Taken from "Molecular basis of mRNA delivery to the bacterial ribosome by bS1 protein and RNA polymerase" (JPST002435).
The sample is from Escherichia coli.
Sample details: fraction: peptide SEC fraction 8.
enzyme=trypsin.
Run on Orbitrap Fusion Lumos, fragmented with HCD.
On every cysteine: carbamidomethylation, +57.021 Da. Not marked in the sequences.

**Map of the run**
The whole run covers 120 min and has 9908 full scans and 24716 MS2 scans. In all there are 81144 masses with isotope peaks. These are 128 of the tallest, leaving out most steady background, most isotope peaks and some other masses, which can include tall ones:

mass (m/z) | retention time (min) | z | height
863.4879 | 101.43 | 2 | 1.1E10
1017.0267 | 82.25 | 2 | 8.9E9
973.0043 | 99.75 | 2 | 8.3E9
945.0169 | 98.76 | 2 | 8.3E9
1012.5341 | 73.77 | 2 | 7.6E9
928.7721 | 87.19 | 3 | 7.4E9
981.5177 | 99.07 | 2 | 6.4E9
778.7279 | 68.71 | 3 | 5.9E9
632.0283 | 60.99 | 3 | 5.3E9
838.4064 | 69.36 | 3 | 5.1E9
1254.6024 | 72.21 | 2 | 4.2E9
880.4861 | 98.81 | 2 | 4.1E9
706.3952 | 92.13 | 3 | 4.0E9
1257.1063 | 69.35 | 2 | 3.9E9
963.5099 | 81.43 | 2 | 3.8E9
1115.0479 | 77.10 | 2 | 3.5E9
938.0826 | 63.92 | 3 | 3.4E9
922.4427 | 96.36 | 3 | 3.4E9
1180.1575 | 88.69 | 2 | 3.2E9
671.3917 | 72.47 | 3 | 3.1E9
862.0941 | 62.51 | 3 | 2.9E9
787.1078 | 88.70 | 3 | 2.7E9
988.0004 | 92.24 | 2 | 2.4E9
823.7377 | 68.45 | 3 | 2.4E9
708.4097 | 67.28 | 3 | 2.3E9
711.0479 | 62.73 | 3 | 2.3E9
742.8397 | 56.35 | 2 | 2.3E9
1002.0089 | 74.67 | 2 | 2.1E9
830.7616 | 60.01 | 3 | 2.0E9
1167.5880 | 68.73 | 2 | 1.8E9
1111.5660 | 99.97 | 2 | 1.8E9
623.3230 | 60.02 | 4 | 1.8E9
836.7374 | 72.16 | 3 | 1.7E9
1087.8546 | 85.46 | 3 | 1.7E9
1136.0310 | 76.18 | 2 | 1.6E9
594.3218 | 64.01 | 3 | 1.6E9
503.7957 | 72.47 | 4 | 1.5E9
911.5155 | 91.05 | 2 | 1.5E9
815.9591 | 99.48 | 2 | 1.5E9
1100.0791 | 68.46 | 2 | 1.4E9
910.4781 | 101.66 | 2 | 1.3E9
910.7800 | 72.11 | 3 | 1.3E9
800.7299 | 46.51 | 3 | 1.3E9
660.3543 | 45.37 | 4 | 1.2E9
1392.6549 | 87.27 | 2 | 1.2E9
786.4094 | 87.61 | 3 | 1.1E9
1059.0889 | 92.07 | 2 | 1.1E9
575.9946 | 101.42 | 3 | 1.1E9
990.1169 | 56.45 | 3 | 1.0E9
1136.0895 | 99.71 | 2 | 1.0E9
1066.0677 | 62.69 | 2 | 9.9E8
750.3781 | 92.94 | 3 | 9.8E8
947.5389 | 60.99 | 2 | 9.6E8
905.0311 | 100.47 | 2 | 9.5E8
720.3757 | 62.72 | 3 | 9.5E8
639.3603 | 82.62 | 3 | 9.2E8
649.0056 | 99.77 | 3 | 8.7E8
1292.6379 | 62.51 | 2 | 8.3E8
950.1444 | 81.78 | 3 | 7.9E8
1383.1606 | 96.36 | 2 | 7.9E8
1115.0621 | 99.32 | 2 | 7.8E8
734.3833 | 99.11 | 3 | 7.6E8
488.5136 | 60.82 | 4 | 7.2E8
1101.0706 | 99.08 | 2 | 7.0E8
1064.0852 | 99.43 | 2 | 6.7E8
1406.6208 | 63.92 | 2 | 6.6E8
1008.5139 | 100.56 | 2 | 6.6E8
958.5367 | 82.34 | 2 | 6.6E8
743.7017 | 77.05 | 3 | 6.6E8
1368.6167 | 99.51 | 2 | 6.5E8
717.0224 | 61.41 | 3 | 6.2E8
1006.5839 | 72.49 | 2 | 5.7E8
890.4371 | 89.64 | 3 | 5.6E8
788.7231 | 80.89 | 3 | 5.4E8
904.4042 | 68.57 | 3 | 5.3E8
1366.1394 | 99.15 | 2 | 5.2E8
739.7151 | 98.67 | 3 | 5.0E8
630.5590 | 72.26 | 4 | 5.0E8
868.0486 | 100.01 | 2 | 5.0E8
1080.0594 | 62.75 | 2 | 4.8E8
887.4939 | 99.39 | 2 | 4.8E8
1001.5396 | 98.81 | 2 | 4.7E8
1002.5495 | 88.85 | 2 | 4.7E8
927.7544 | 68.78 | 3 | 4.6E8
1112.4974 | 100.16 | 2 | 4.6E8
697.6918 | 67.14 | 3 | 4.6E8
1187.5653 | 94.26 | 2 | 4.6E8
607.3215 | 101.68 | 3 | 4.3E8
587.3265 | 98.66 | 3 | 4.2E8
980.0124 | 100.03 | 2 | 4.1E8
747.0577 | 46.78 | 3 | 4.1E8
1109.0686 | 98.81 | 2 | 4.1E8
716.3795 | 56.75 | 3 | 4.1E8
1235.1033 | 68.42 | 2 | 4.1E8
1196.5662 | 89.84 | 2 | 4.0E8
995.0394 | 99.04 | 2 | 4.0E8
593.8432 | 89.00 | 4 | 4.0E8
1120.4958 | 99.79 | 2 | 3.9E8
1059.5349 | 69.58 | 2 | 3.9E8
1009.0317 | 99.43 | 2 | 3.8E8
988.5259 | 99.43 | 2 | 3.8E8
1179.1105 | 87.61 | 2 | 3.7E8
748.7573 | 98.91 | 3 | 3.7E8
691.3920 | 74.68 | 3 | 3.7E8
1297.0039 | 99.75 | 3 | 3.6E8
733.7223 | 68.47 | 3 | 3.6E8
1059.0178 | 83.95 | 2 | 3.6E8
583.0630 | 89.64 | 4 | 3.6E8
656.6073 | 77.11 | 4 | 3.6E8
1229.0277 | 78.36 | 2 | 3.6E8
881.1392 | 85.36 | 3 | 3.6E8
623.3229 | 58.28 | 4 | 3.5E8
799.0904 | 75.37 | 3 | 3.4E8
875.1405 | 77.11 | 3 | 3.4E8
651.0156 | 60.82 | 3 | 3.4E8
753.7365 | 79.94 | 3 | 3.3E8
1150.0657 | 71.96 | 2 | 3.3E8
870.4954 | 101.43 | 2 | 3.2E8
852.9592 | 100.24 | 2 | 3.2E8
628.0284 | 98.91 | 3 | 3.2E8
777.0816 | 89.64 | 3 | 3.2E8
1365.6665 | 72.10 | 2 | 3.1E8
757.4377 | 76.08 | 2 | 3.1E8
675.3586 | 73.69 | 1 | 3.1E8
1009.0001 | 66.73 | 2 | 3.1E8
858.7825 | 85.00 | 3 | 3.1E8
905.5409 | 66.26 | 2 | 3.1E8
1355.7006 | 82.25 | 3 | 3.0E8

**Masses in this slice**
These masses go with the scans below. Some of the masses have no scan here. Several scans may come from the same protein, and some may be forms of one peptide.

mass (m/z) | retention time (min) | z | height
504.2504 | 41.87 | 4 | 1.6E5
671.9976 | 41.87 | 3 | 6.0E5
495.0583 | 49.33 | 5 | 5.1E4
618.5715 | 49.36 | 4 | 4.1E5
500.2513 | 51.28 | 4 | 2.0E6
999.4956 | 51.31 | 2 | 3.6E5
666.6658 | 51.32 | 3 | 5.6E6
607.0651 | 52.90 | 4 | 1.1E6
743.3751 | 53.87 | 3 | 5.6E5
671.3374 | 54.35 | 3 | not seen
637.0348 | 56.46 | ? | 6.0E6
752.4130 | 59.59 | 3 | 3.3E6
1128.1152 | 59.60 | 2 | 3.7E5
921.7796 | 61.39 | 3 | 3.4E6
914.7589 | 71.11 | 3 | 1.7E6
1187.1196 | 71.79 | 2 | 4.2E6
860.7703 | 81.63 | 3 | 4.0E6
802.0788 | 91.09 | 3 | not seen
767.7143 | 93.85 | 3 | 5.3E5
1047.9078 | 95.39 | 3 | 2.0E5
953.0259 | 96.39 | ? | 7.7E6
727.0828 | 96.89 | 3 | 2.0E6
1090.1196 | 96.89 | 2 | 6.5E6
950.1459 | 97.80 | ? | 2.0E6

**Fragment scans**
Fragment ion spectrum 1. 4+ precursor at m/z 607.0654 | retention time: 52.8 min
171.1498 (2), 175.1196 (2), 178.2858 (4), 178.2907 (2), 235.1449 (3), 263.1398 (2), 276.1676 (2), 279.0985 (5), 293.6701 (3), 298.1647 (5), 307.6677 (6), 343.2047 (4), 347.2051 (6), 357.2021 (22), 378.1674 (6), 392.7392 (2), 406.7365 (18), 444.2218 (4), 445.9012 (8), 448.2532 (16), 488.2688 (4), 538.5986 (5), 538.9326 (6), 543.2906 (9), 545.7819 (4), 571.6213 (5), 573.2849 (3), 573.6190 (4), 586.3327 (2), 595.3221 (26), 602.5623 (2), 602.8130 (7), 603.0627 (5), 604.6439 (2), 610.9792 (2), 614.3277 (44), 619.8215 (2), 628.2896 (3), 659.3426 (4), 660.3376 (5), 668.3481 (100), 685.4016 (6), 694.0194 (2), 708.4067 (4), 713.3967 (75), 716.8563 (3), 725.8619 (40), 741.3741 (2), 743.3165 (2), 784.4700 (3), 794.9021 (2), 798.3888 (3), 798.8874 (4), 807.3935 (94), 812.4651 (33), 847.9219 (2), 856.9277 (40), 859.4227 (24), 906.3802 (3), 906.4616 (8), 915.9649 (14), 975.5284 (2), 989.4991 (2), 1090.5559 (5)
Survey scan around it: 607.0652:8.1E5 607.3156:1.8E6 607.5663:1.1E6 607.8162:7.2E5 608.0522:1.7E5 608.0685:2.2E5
Annotated peaks: 175.1196 (y1), 235.1449 (internal VY-CO), 263.1398 (internal VY), 276.1676 (y2), 279.0985 (internal YD), 298.1647 (y5 2+), 307.6677 (b6 2+), 347.2051 (y3), 357.2021 (b7 2+), 378.1674 (internal VYD), 406.7365 (b8 2+), 444.2218 (b4), 445.9012 (y11 3+), 448.2532 (y4), 488.2688 (b9 2+), 538.5986 (y13 3+), 538.9326 (y13 3+ isotope), 543.2906 (b5), 545.7819 (b10 2+), 571.6213 (y14 3+), 573.2849 (b15 3+), 573.6190 (b15 3+ isotope), 586.3327 (a6), 595.3221 (y5), 602.5623 (precursor-H2O 4+), 602.8130 (precursor-NH3 4+), 603.0627 (precursor-NH3 4+ isotope), 604.6439 (y15 3+), 610.9792 (b16 3+), 614.3277 (b6), 619.8215 (y10 2+), 628.2896 (internal PMRNE), 659.3426 (y11-H2O 2+), 668.3481 (y11 2+), 685.4016 (a7), 708.4067 (y6), 713.3967 (b7), 716.8563 (y12-H2O 2+), 725.8619 (y12 2+), 741.3741 (internal PMRNEL), 784.4700 (a8), 794.9021 (b14 2+), 798.3888 (y13-H2O 2+), 798.8874 (y13-NH3 2+), 807.3935 (y13 2+), 812.4651 (b8), 847.9219 (y14-H2O 2+), 856.9277 (y14 2+), 859.4227 (b15 2+), 906.4616 (y15 2+), 915.9649 (b16 2+), 975.5284 (b9), 989.4991 (b17 2+), 1090.5559 (b10)
Proposed peptide: GRTEVAVVYDPMRNELFTATR
Chance of being right: 99%
Lower-ranked matches: nothing close

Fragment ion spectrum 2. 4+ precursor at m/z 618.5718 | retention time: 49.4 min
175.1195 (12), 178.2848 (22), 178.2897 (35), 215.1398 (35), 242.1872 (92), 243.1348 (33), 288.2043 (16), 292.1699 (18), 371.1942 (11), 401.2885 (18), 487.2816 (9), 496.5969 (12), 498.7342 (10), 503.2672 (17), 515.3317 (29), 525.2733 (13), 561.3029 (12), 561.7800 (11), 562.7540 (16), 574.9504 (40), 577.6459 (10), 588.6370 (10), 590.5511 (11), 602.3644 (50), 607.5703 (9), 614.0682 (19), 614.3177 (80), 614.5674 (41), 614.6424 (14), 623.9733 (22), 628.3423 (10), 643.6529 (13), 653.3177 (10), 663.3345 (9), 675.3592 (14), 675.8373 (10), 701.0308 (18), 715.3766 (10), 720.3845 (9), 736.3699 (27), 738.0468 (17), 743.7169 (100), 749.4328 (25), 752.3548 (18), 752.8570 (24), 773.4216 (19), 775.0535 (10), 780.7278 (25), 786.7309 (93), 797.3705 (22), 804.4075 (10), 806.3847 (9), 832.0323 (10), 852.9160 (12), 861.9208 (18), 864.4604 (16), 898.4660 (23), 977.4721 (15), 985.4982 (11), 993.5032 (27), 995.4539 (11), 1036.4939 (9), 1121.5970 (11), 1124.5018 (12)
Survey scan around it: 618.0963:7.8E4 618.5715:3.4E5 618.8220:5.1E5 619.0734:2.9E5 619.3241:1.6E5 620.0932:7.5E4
Annotated peaks: 175.1195 (y1), 215.1398 (a2), 242.1872 (internal IK), 243.1348 (b2), 288.2043 (y2), 371.1942 (b3), 401.2885 (y3), 515.3317 (y4), 525.2733 (y13 3+), 561.3029 (y9 2+), 561.7800 (b9 2+), 574.9504 (b14 3+), 602.3644 (y5), 614.0682 (precursor-H2O 4+), 614.3177 (precursor-NH3 4+), 614.5674 (precursor-NH3 4+ isotope), 623.9733 (b15 3+), 663.3345 (y16 3+), 675.3592 (y11 2+), 675.8373 (b11 2+), 701.0308 (y17 3+), 743.7169 (y18 3+), 749.4328 (y6), 786.7309 (y19 3+), 804.4075 (b13 2+), 852.9160 (b14-H2O 2+), 861.9208 (b14 2+), 864.4604 (y7), 898.4660 (b7), 985.4982 (b8), 993.5032 (y8), 1121.5970 (y9)
Proposed peptide: IEQLREESHDIKEDFSNLIR
Chance of being right: 99%
Lower-ranked matches: nothing close

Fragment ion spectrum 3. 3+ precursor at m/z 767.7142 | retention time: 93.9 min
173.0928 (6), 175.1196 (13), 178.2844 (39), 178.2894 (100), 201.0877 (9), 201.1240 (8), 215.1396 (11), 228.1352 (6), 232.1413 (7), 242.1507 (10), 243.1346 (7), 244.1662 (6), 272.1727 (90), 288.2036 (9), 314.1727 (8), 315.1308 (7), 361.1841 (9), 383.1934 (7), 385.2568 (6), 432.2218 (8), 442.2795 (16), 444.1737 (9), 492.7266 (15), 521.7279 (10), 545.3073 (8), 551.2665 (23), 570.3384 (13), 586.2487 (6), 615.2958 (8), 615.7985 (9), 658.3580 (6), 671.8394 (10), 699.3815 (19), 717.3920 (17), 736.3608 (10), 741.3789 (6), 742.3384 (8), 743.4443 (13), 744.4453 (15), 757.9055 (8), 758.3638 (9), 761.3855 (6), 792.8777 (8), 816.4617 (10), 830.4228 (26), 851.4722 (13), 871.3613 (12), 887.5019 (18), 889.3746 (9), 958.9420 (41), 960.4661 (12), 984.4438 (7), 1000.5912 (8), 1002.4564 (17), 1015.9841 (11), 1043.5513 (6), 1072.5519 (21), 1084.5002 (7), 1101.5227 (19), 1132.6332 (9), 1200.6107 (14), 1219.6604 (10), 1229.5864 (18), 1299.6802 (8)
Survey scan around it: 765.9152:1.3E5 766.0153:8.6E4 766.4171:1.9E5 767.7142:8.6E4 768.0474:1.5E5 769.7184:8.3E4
Annotated peaks: 175.1196 (y1), 272.1727 (y2), 315.1308 (internal EQG), 385.2568 (y3), 442.2795 (y4), 444.1737 (b5), 570.3384 (y5), 658.3580 (internal PFNSLV), 699.3815 (y6), 830.4228 (y7), 871.3613 (b9-H2O), 889.3746 (b9), 984.4438 (b10-H2O), 1002.4564 (b10), 1072.5519 (y9), 1084.5002 (b11-NH3), 1101.5227 (b11), 1200.6107 (y10), 1229.5864 (b12), 1299.6802 (y11)
Proposed peptide: DPSGSPFNSLVQLEMEQGIPR
Chance of being right: 99%
Lower-ranked matches: nothing close

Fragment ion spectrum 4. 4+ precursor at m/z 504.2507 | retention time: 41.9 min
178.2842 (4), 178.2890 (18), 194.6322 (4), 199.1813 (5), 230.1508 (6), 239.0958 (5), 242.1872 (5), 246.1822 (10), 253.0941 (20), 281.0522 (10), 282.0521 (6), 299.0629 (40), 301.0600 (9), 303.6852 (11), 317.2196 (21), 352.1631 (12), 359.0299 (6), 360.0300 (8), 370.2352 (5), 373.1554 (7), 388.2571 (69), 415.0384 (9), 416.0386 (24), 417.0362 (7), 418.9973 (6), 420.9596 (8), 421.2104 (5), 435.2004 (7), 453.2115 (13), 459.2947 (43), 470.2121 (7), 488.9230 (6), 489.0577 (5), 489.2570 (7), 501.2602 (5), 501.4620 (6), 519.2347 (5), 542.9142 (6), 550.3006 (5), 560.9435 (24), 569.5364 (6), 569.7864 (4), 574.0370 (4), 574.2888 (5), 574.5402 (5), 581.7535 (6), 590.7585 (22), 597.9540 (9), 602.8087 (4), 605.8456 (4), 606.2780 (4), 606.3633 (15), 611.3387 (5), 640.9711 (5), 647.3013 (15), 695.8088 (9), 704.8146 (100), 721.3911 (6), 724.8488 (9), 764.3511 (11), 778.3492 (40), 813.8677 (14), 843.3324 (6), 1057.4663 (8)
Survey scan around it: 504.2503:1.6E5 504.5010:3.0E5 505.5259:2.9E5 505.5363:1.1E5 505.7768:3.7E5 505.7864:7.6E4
Annotated peaks: 194.6322 (y4 2+), 230.1508 (y5 2+), 246.1822 (y2), 253.0941 (b2), 303.6852 (y6 2+), 317.2196 (y3), 352.1631 (b3), 388.2571 (y4), 435.2004 (b4-H2O), 453.2115 (b4), 459.2947 (y5), 470.2121 (b13 3+), 519.2347 (b14 3+), 542.9142 (b15 3+), 581.7535 (b11-H2O 2+), 590.7585 (b11 2+), 606.3633 (y6), 647.3013 (b12 2+), 695.8088 (b13-H2O 2+), 704.8146 (b13 2+), 721.3911 (y7), 724.8488 (y14 2+), 778.3492 (b14 2+), 813.8677 (b15 2+)
Proposed peptide: DHVTLGEM(+15.99)HSGLDFAAAVK
Chance of being right: 99%
Lower-ranked matches: nothing close

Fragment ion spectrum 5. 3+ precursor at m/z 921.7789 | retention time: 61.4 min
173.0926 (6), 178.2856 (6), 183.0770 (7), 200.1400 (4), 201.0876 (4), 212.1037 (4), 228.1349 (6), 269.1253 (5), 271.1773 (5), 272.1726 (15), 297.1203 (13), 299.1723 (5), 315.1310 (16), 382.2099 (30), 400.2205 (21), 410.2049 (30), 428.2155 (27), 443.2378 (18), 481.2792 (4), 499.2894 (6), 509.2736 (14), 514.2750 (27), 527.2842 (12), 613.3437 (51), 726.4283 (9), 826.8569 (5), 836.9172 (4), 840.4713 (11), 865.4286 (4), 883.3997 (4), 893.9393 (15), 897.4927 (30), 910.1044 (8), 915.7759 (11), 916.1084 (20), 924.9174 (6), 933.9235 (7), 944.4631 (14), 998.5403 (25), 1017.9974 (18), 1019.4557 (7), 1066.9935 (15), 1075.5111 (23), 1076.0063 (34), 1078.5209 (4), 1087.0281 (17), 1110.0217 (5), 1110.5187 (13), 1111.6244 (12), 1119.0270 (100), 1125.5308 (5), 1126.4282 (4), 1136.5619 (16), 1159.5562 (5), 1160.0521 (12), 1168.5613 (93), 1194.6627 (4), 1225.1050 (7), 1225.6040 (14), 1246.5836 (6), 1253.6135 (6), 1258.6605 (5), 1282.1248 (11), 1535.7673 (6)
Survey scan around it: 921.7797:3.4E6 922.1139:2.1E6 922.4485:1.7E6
Annotated peaks: 173.0926 (a2), 183.0770 (b2-H2O), 200.1400 (internal NI-CO), 201.0876 (b2), 212.1037 (internal NP), 228.1349 (internal NI), 269.1253 (internal GNP), 272.1726 (y2), 297.1203 (b4-H2O), 299.1723 (internal AGGI), 315.1310 (b4), 400.2205 (a5), 410.2049 (b5-H2O), 428.2155 (b5), 443.2378 (y4), 499.2894 (a6), 509.2736 (b6-H2O), 514.2750 (y5), 527.2842 (b6), 613.3437 (y6), 726.4283 (y7), 826.8569 (b16 2+), 836.9172 (y15 2+), 840.4713 (y8), 865.4286 (y16 2+), 883.3997 (b17 2+), 893.9393 (y17 2+), 897.4927 (y9), 915.7759 (precursor-H2O 3+), 916.1084 (precursor-NH3 3+), 924.9174 (b18-H2O 2+), 933.9235 (b18 2+), 944.4631 (y18 2+), 998.5403 (y10), 1017.9974 (y19 2+), 1019.4557 (b20 2+), 1066.9935 (b21-H2O 2+), 1075.5111 (y20 2+), 1076.0063 (b21 2+), 1087.0281 (y21-CH4SO 2+), 1110.0217 (y21-H2O 2+), 1110.5187 (y21-NH3 2+), 1111.6244 (y11), 1119.0270 (y21 2+), 1125.5308 (b22 2+), 1136.5619 (y22-CH4SO 2+), 1159.5562 (y22-H2O 2+), 1160.0521 (y22-NH3 2+), 1168.5613 (y22 2+), 1194.6627 (y12-CH4SO), 1225.1050 (y23 2+), 1225.6040 (y23 2+ isotope), 1246.5836 (b25 2+), 1253.6135 (y24 2+), 1258.6605 (y12), 1282.1248 (y25 2+), 1535.7673 (y14)
Proposed peptide: EAGGIVSDFTGGHNYM(+15.99)LTGNIVAGNPR
Chance of being right: 99%
Lower-ranked matches: nothing close

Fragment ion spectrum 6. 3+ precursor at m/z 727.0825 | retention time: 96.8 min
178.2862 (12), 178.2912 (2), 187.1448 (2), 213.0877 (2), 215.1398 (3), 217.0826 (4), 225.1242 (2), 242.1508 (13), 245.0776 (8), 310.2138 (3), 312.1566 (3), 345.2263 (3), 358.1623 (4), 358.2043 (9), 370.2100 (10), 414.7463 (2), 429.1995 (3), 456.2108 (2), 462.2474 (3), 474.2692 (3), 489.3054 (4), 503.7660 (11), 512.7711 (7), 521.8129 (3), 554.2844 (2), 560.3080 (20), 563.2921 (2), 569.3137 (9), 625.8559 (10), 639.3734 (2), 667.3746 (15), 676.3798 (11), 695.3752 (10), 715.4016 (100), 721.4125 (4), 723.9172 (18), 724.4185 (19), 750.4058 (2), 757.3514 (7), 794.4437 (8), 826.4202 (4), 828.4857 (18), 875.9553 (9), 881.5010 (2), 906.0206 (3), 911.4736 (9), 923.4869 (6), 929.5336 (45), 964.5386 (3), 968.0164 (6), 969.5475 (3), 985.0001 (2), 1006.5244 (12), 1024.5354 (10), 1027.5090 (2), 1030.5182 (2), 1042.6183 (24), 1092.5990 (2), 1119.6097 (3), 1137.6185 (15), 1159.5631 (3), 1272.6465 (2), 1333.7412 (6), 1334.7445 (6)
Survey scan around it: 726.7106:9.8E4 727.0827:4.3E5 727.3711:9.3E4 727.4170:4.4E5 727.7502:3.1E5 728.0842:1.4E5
Annotated peaks: 187.1448 (internal TL-CO), 213.0877 (internal PD), 215.1398 (internal TL), 225.1242 (b2-NH3), 242.1508 (b2), 358.2043 (y6 2+), 370.2100 (b3), 414.7463 (y7 2+), 456.2108 (internal PETQ), 489.3054 (y4), 521.8129 (y9 2+), 554.2844 (internal PDIVE), 695.3752 (b6), 715.4016 (y6), 721.4125 (precursor-NH3 3+), 794.4437 (b7), 828.4857 (y7), 923.4869 (b8), 929.5336 (y8), 969.5475 (y17 2+), 1006.5244 (b9-H2O), 1024.5354 (b9), 1042.6183 (y9), 1119.6097 (b10-H2O), 1137.6185 (b10), 1333.7412 (b12-H2O), 1334.7445 (b12-H2O isotope)
Proposed peptide: LQQPDIVETLITLPETQLK
Chance of being right: 99%
Lower-ranked matches: nothing close

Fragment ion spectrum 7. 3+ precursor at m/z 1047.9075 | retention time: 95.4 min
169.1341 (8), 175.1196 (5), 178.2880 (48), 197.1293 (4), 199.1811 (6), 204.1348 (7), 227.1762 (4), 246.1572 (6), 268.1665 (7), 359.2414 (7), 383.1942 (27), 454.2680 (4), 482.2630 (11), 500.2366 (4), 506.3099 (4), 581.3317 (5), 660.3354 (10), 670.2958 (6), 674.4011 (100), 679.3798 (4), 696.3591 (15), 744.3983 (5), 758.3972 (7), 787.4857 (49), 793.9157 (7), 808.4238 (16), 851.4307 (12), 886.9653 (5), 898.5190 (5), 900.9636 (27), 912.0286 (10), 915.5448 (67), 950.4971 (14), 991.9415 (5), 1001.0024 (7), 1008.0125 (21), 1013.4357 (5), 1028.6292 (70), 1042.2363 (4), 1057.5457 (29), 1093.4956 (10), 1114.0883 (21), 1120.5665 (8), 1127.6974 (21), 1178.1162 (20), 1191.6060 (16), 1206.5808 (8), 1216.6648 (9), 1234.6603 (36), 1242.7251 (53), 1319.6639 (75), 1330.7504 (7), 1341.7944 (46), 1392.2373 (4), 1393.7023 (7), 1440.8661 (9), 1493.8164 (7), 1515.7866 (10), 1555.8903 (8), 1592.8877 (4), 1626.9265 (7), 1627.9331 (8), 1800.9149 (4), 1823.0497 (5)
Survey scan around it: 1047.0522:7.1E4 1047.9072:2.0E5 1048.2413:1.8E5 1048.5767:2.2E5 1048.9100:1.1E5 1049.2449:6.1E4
Annotated peaks: 169.1341 (internal PV-CO), 175.1196 (y1), 197.1293 (internal PV), 199.1811 (a2), 227.1762 (b2), 246.1572 (y2), 268.1665 (internal PVA), 359.2414 (y3), 383.1942 (internal PVAD), 482.2630 (internal PVADV), 506.3099 (y4), 581.3317 (internal PVADVV), 660.3354 (b12 2+), 674.4011 (y6), 679.3798 (b6), 758.3972 (b14 2+), 787.4857 (y7), 793.9157 (b15 2+), 808.4238 (b7), 851.4307 (b16 2+), 898.5190 (y8-NH3), 900.9636 (b17 2+), 912.0286 (y17 2+), 915.5448 (y8), 950.4971 (b18 2+), 1008.0125 (b19 2+), 1028.6292 (y9), 1042.2363 (precursor-NH3 3+), 1057.5457 (b20 2+), 1114.0883 (b21 2+), 1120.5665 (b10), 1127.6974 (y10), 1178.1162 (b22 2+), 1191.6060 (b11), 1234.6603 (b23 2+), 1242.7251 (y11), 1319.6639 (b12), 1341.7944 (y12), 1392.2373 (b26 2+), 1440.8661 (y13), 1515.7866 (b14), 1555.8903 (y14), 1626.9265 (y15), 1627.9331 (y15 isotope), 1800.9149 (b17), 1823.0497 (y17)
Proposed peptide: IITDVHEPSQAQPVADVVDVIQLPAFLAR
Chance of being right: 99%
Lower-ranked matches: nothing close

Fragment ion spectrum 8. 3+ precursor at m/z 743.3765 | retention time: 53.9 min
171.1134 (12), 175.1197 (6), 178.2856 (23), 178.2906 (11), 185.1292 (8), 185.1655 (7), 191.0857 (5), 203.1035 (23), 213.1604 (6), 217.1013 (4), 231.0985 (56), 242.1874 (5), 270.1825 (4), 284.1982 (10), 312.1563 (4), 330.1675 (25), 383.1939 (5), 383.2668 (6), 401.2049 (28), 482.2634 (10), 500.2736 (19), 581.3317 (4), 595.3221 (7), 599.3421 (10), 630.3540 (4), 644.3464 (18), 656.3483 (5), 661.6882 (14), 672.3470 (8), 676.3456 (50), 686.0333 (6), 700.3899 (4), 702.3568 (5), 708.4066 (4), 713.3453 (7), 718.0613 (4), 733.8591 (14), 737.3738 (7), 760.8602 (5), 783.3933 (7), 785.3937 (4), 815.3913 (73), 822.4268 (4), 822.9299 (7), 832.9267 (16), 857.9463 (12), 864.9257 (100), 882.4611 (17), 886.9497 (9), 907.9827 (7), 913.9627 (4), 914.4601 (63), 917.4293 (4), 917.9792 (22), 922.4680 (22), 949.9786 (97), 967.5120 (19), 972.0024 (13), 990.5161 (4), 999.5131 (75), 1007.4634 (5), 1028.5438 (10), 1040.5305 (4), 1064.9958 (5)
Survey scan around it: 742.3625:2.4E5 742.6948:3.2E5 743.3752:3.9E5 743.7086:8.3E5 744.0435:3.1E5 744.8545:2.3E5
Relative to scan 1, the neutral mass is about 197.12 Da lighter. Shared peaks include that scan's y1, y5 and y6. Shifted by that mass, divided by the ion's charge: scan 1's b15 2+ to 760.8602 (b13 2+ here).
Annotated peaks: 171.1134 (internal VA), 175.1197 (y1), 203.1035 (a2), 231.0985 (b2), 270.1825 (internal VAV), 312.1563 (b3-H2O), 330.1675 (b3), 383.1939 (b4-H2O), 401.2049 (b4), 482.2634 (b5-H2O), 500.2736 (b5), 581.3317 (b6-H2O), 595.3221 (y5), 599.3421 (b6), 644.3464 (y11-CH4SO 2+), 676.3456 (y11 2+), 708.4066 (y6), 733.8591 (y12 2+), 737.3738 (precursor-H2O 3+), 760.8602 (b13 2+), 783.3933 (y13-CH4SO 2+), 815.3913 (y13 2+), 832.9267 (y14-CH4SO 2+), 864.9257 (y14 2+), 882.4611 (y15-CH4SO 2+), 914.4601 (y15 2+), 917.9792 (y16-CH4SO 2+), 949.9786 (y16 2+), 967.5120 (y17-CH4SO 2+), 990.5161 (y17-H2O 2+), 999.5131 (y17 2+)
Proposed peptide: TEVAVVYDPM(+15.99)RNELFTATR
Chance of being right: 99%
Lower-ranked matches: nothing close

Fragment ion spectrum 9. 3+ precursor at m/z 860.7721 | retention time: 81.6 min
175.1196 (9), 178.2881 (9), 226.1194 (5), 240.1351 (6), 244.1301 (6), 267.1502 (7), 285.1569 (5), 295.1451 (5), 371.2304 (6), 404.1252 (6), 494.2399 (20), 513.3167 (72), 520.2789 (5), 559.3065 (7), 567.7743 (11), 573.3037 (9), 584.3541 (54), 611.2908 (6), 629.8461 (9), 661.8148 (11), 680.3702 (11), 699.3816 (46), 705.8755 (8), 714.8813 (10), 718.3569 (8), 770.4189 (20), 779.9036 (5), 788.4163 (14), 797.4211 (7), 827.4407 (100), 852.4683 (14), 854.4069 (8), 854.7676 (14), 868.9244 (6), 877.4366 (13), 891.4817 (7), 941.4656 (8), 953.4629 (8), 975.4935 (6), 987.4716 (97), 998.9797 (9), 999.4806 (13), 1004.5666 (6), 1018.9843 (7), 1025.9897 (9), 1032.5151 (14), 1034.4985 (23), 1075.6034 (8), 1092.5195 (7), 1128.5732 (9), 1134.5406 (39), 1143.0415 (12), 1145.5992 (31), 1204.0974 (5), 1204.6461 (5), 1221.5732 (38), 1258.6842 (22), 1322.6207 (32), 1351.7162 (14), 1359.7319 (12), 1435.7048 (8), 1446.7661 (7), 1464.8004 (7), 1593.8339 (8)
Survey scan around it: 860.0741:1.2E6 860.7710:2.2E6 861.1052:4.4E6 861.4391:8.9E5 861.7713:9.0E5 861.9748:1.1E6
Annotated peaks: 175.1196 (y1), 226.1194 (b2-H2O), 244.1301 (b2), 285.1569 (internal ING), 404.1252 (internal CGAD), 494.2399 (y9 2+), 513.3167 (y4), 520.2789 (b4), 567.7743 (y10 2+), 573.3037 (b10 2+), 584.3541 (y5), 611.2908 (y11 2+), 629.8461 (b11 2+), 661.8148 (y12 2+), 680.3702 (b12 2+), 699.3816 (y6), 714.8813 (b13-H2O 2+), 718.3569 (y13 2+), 770.4189 (y7), 788.4163 (b14-H2O 2+), 797.4211 (b14 2+), 827.4407 (y8), 854.7676 (precursor-H2O 3+), 868.9244 (b15-NH3 2+), 877.4366 (b15 2+), 941.4656 (b17 2+), 975.4935 (b8), 987.4716 (y9), 998.9797 (b18 2+), 999.4806 (b18 2+ isotope), 1025.9897 (b19-NH3 2+), 1032.5151 (b9), 1034.4985 (b19 2+), 1128.5732 (b10-NH3), 1134.5406 (y10), 1145.5992 (b10), 1221.5732 (y11), 1258.6842 (b11), 1322.6207 (y12), 1359.7319 (b12), 1435.7048 (y13), 1446.7661 (b13), 1593.8339 (b14)
Proposed peptide: DKYLNNINGLLTSFCGADAPQLR
Chance of being right: 99%
Lower-ranked matches: nothing close

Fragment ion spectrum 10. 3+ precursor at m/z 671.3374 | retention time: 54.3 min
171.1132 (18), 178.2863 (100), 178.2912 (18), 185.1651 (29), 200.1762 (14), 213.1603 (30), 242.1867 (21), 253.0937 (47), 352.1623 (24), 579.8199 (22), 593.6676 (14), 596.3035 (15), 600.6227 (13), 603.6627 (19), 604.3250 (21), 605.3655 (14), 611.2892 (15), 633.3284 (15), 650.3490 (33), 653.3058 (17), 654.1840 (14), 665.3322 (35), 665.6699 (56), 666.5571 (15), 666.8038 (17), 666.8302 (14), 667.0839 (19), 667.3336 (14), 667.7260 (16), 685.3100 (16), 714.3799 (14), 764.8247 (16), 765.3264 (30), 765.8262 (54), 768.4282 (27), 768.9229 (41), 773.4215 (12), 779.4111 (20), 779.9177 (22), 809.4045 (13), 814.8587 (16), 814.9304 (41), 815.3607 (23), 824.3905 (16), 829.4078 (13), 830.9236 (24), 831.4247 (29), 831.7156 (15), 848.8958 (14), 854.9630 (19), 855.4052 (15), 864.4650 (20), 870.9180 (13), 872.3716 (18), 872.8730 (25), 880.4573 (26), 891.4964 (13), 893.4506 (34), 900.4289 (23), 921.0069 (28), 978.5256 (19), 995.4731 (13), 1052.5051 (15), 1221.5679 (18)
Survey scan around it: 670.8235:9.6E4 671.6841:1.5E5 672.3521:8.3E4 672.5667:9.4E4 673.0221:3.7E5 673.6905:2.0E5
Annotated peaks: 253.0937 (b2), 352.1623 (b3), 665.3322 (precursor-H2O 3+), 665.6699 (precursor-H2O 3+ isotope), 830.9236 (y16 2+), 831.4247 (y16 2+ isotope), 880.4573 (y17 2+), 891.4964 (y9), 978.5256 (y10)
Proposed peptide: DHVTLGE(+14.02)MHSGLDFAAAVK
Chance of being right: 35%
Lower-ranked matches: anything else (prob. 65%)

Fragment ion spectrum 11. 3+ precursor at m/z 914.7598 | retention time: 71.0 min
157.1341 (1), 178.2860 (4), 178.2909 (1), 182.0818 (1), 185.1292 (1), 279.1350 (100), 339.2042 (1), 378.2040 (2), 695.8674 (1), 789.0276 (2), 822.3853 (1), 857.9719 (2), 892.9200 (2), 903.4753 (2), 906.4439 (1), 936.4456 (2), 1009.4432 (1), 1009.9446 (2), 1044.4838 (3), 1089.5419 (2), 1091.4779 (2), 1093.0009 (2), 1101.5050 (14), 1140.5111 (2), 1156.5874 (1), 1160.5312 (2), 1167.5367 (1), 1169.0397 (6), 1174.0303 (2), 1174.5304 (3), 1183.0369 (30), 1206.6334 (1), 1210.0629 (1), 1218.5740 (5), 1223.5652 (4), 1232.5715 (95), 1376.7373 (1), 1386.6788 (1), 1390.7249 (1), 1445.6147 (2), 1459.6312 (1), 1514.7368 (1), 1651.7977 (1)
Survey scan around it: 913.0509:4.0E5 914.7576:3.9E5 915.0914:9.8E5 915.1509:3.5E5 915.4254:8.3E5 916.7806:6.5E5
Annotated peaks: 157.1341 (a2), 182.0818 (y1), 185.1292 (b2), 279.1350 (y2), 378.2040 (y3), 906.4439 (b8), 936.4456 (b16 2+), 1044.4838 (b18 2+), 1091.4779 (y9), 1093.0009 (b19-NH3 2+), 1101.5050 (b19 2+), 1156.5874 (b10), 1174.0303 (b20-H2O 2+), 1174.5304 (b20-NH3 2+), 1183.0369 (b20 2+), 1223.5652 (b21-H2O 2+), 1232.5715 (b21 2+), 1386.6788 (b12), 1514.7368 (b13), 1651.7977 (b14)
Proposed peptide: ALSQFMLDLHTEQHGYSENYVPY
Chance of being right: 99%
Lower-ranked matches: nothing close

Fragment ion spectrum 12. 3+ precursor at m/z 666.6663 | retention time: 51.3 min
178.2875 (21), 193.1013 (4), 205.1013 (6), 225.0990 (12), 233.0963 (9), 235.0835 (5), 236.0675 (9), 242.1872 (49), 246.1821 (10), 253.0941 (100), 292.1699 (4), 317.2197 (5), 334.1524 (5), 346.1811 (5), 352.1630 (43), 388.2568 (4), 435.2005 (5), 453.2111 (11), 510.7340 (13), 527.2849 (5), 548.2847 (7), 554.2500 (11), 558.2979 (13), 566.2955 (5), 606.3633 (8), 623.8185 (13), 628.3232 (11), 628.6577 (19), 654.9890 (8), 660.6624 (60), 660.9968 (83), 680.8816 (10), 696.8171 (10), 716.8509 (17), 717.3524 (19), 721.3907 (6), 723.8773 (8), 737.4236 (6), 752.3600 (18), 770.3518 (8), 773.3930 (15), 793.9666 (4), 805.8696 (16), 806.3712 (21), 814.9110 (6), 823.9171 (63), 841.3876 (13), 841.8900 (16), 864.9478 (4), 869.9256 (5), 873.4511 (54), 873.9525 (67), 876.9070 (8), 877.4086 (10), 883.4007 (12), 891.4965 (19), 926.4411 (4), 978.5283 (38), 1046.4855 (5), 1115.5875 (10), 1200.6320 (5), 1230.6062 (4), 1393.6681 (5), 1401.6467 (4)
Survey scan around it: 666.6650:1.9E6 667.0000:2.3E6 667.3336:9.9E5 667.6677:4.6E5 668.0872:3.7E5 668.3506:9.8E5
Against scan 4, this peptide measures about 16.00 Da lighter. The peaks in common include scan 4's b2, b3, b4, y2, y3, y4, y6 and y7. Shifted by that mass, divided by the ion's charge: scan 4's b13 2+ to 696.8171, b14 2+ to 770.3518, b15 2+ to 805.8696, y14 2+ to 716.8509.
Annotated peaks: 225.0990 (a2), 235.0835 (b2-H2O), 246.1821 (y2), 253.0941 (b2), 317.2197 (y3), 334.1524 (b3-H2O), 352.1630 (b3), 388.2568 (y4), 435.2005 (b4-H2O), 453.2111 (b4), 510.7340 (b9 2+), 548.2847 (b5-H2O), 554.2500 (b10 2+), 558.2979 (y11 2+), 566.2955 (b5), 606.3633 (y6), 623.8185 (y12 2+), 628.3232 (y18 3+), 628.6577 (y18 3+ isotope), 660.6624 (precursor-H2O 3+), 660.9968 (precursor-NH3 3+), 696.8171 (b13 2+), 716.8509 (y14 2+), 717.3524 (y14 2+ isotope), 721.3907 (y7), 752.3600 (b7), 770.3518 (b14 2+), 773.3930 (y15 2+), 805.8696 (b15 2+), 806.3712 (b15 2+ isotope), 814.9110 (y16-H2O 2+), 823.9171 (y16 2+), 841.3876 (b16 2+), 841.8900 (b16 2+ isotope), 873.4511 (y17 2+), 873.9525 (y17 2+ isotope), 876.9070 (b17 2+), 877.4086 (b17 2+ isotope), 883.4007 (b8), 891.4965 (y9), 926.4411 (b18 2+), 978.5283 (y10), 1115.5875 (y11)
Proposed peptide: DHVTLGEMHSGLDFAAAVK
Chance of being right: 99%
Lower-ranked matches: nothing close

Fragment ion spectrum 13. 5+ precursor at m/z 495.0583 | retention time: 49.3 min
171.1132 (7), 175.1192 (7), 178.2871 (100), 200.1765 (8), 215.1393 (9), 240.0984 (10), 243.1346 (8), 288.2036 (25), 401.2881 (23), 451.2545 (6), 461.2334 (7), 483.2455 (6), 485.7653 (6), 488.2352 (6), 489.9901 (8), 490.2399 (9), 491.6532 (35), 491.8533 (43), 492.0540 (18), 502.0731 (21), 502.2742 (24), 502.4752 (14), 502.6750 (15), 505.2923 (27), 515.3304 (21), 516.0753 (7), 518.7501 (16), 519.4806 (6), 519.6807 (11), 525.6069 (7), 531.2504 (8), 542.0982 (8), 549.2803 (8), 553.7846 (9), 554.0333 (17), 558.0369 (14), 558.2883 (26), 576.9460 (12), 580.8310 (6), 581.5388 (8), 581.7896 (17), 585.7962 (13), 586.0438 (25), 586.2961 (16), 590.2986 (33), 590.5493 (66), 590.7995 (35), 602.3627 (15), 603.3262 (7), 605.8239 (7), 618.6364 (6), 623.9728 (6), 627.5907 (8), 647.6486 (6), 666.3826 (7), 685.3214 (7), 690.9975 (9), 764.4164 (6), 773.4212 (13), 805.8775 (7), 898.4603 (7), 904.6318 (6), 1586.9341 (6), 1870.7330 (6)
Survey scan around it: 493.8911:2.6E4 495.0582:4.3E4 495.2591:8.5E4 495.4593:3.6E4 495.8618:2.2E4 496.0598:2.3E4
The same neutral mass as scan 2, at another charge and at about the same time. The peaks in common include that scan's b2, b7, b15 3+, y1, y2, y3, y4 and y5.
Annotated peaks: 175.1192 (y1), 215.1393 (a2), 243.1346 (b2), 288.2036 (y2), 401.2881 (y3), 491.6532 (precursor-NH3 5+), 491.8533 (precursor-NH3 5+ isotope), 492.0540 (precursor-NH3 5+ 2nd isotope), 515.3304 (y4), 602.3627 (y5), 623.9728 (b15 3+), 690.9975 (b17 3+), 898.4603 (b7)
Proposed peptide: IEQLREESHDIKEDFSNLIR
Chance of being right: 90%
Lower-ranked matches: nothing close

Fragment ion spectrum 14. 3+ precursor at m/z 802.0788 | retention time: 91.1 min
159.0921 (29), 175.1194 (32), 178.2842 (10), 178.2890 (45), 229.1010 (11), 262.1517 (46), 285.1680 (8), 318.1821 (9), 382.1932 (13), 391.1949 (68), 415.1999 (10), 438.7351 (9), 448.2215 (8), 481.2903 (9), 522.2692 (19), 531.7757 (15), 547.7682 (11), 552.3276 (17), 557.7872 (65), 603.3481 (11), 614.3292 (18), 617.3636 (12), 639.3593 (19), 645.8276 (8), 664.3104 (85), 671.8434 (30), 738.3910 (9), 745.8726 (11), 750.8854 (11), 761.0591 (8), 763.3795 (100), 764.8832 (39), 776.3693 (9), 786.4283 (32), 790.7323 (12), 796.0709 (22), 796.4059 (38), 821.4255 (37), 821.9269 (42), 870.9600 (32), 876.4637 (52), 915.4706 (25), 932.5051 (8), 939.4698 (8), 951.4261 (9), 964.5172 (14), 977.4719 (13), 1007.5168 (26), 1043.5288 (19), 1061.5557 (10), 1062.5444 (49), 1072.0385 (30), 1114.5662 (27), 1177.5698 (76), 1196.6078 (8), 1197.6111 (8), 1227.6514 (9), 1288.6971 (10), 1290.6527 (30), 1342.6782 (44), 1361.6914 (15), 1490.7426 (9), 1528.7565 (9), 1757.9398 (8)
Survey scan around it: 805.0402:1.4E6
Annotated peaks: nothing assigned
Proposed peptide: no peptide assigned

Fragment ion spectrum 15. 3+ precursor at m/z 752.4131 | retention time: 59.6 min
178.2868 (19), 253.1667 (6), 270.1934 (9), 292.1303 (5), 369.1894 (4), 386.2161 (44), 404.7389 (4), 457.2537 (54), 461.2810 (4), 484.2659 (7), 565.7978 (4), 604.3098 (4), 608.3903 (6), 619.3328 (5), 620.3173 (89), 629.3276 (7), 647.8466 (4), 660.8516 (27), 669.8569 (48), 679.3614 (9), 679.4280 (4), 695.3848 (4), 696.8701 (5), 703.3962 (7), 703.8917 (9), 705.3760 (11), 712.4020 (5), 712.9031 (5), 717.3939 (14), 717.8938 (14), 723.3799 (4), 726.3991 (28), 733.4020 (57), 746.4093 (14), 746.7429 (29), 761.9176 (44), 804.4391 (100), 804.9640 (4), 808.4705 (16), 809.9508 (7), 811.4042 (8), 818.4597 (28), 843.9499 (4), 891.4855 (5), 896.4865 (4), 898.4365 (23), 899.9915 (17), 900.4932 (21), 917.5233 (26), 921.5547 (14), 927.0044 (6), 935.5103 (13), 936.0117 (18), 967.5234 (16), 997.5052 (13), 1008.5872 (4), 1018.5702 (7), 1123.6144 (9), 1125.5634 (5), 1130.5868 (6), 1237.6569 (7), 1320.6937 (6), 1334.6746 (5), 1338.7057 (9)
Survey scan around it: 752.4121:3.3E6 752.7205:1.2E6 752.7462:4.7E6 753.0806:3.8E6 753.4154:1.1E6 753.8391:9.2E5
Annotated peaks: 253.1667 (b2-NH3), 270.1934 (b2), 369.1894 (y3-NH3), 386.2161 (y3), 404.7389 (b7 2+), 457.2537 (y4), 461.2810 (b8 2+), 608.3903 (b5), 619.3328 (b11 2+), 620.3173 (y5), 660.8516 (b12-H2O 2+), 669.8569 (b12 2+), 679.4280 (b6), 717.3939 (b13-H2O 2+), 717.8938 (b13-H2O 2+ isotope), 726.3991 (b13 2+), 733.4020 (y6), 746.4093 (precursor-H2O 3+), 746.7429 (precursor-NH3 3+), 761.9176 (b14 2+), 804.4391 (y7), 808.4705 (b7), 809.9508 (b15-NH3 2+), 818.4597 (b15 2+), 891.4855 (b16-NH3 2+), 899.9915 (b16 2+), 900.4932 (y8-NH3), 917.5233 (y8), 921.5547 (b8), 927.0044 (b17-NH3 2+), 935.5103 (b17 2+), 936.0117 (b17 2+ isotope), 1008.5872 (b9), 1018.5702 (y9), 1123.6144 (b10), 1237.6569 (b11), 1320.6937 (b12-H2O), 1334.6746 (y12), 1338.7057 (b12)
Proposed peptide: IRPLQAELSDNTLALYAPNR
Chance of being right: 99%
Lower-ranked matches: nothing close

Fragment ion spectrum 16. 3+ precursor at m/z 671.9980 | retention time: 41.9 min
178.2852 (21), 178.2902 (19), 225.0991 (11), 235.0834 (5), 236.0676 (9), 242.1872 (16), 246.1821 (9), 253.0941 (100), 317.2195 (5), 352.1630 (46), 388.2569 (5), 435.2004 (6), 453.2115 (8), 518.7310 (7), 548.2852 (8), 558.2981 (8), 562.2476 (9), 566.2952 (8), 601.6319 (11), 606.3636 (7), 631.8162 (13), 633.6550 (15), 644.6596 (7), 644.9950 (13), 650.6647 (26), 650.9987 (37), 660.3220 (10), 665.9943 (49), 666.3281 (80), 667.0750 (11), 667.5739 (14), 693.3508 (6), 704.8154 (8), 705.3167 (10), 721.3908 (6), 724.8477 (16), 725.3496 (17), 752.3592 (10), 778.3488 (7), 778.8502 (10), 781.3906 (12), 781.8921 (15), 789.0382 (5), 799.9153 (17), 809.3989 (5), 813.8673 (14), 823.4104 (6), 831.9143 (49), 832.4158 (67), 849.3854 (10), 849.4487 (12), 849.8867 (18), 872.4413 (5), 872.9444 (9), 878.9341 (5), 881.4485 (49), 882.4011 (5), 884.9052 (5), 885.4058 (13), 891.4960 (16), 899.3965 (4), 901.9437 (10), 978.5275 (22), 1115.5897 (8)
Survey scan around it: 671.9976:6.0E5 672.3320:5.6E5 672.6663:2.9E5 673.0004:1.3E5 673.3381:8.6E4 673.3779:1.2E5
The same neutral mass as scan 4, at another charge and at about the same time. The peaks in common include that scan's b14 2+, b15 2+, y2, y3, y4, y6, y7 and y14 2+.
Annotated peaks: 225.0991 (a2), 235.0834 (b2-H2O), 246.1821 (y2), 253.0941 (b2), 317.2195 (y3), 352.1630 (b3), 388.2569 (y4), 435.2004 (b4-H2O), 453.2115 (b4), 518.7310 (b9 2+), 548.2852 (b5-H2O), 558.2981 (y11 2+), 562.2476 (b10 2+), 566.2952 (b5), 606.3636 (y6), 631.8162 (y12 2+), 633.6550 (y18 3+), 650.6647 (precursor-CH4SO 3+), 650.9987 (precursor-CH4SO 3+ isotope), 665.9943 (precursor-H2O 3+), 666.3281 (precursor-NH3 3+), 704.8154 (b13 2+), 705.3167 (b13 2+ isotope), 721.3908 (y7), 724.8477 (y14 2+), 725.3496 (y14 2+ isotope), 752.3592 (b7), 778.3488 (b14 2+), 778.8502 (b14 2+ isotope), 781.3906 (y15 2+), 781.8921 (y15 2+ isotope), 799.9153 (y16-CH4SO 2+), 813.8673 (b15 2+), 831.9143 (y16 2+), 832.4158 (y16 2+ isotope), 849.3854 (b16 2+), 849.4487 (y17-CH4SO 2+), 849.8867 (b16 2+ isotope), 872.4413 (y17-H2O 2+), 872.9444 (y17-H2O 2+ isotope), 881.4485 (y17 2+), 884.9052 (b17 2+), 891.4960 (y9), 899.3965 (b8), 978.5275 (y10), 1115.5897 (y11)
Proposed peptide: DHVTLGEM(+15.99)HSGLDFAAAVK
Chance of being right: 99%
Lower-ranked matches: nothing close

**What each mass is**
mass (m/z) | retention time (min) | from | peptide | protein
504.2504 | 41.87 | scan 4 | DHVTLGEM(+15.99)HSGLDFAAAVK | serS
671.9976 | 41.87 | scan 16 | DHVTLGEM(+15.99)HSGLDFAAAVK | serS
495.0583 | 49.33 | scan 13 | IEQLREESHDIKEDFSNLIR | dnaA
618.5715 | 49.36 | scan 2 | IEQLREESHDIKEDFSNLIR | dnaA
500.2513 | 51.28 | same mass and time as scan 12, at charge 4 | DHVTLGEMHSGLDFAAAVK | serS
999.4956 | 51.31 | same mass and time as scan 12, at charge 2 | DHVTLGEMHSGLDFAAAVK | serS
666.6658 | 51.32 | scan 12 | DHVTLGEMHSGLDFAAAVK | serS
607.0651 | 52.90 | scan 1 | GRTEVAVVYDPMRNELFTATR | suhB
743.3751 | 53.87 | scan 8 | TEVAVVYDPM(+15.99)RNELFTATR | suhB
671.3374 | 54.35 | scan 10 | DHVTLGE(+14.02)MHSGLDFAAAVK (only a guess) | serS, if the peptide is right
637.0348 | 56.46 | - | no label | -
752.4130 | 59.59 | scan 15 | IRPLQAELSDNTLALYAPNR | dnaA
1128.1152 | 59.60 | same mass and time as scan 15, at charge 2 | IRPLQAELSDNTLALYAPNR | dnaA
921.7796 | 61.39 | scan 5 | EAGGIVSDFTGGHNYM(+15.99)LTGNIVAGNPR | suhB
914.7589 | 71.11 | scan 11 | ALSQFMLDLHTEQHGYSENYVPY | serS
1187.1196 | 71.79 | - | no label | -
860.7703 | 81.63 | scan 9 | DKYLNNINGLLTSFCGADAPQLR | dnaA
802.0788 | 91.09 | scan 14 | no label | -
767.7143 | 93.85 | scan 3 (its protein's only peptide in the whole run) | DPSGSPFNSLVQLEMEQGIPR | glsA2 (rests on one peptide)
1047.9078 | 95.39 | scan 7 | IITDVHEPSQAQPVADVVDVIQLPAFLAR | kdsA
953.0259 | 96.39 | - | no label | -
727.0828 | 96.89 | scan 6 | LQQPDIVETLITLPETQLK | gatA
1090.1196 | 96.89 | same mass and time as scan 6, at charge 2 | LQQPDIVETLITLPETQLK | gatA
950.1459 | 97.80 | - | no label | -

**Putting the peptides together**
- Scans 1, 5 and 8: 3 peptides of Nus factor SuhB (suhB, P0ADG6). These scans cover residues 109-129 and 222-248 of its 267 residues.
- Scans 2, 9, 13 and 15: 3 peptides of Chromosomal replication initiator protein DnaA (dnaA, P03004). These scans cover residues 26-45, 53-75 and 444-463 of its 467 residues.
- Scans 4, 11, 12 and 16: 2 peptides of Serine--tRNA ligase (serS, P0A8L3). These scans cover residues 138-156 and 175-197 of its 430 residues. Scan 10 may belong here too.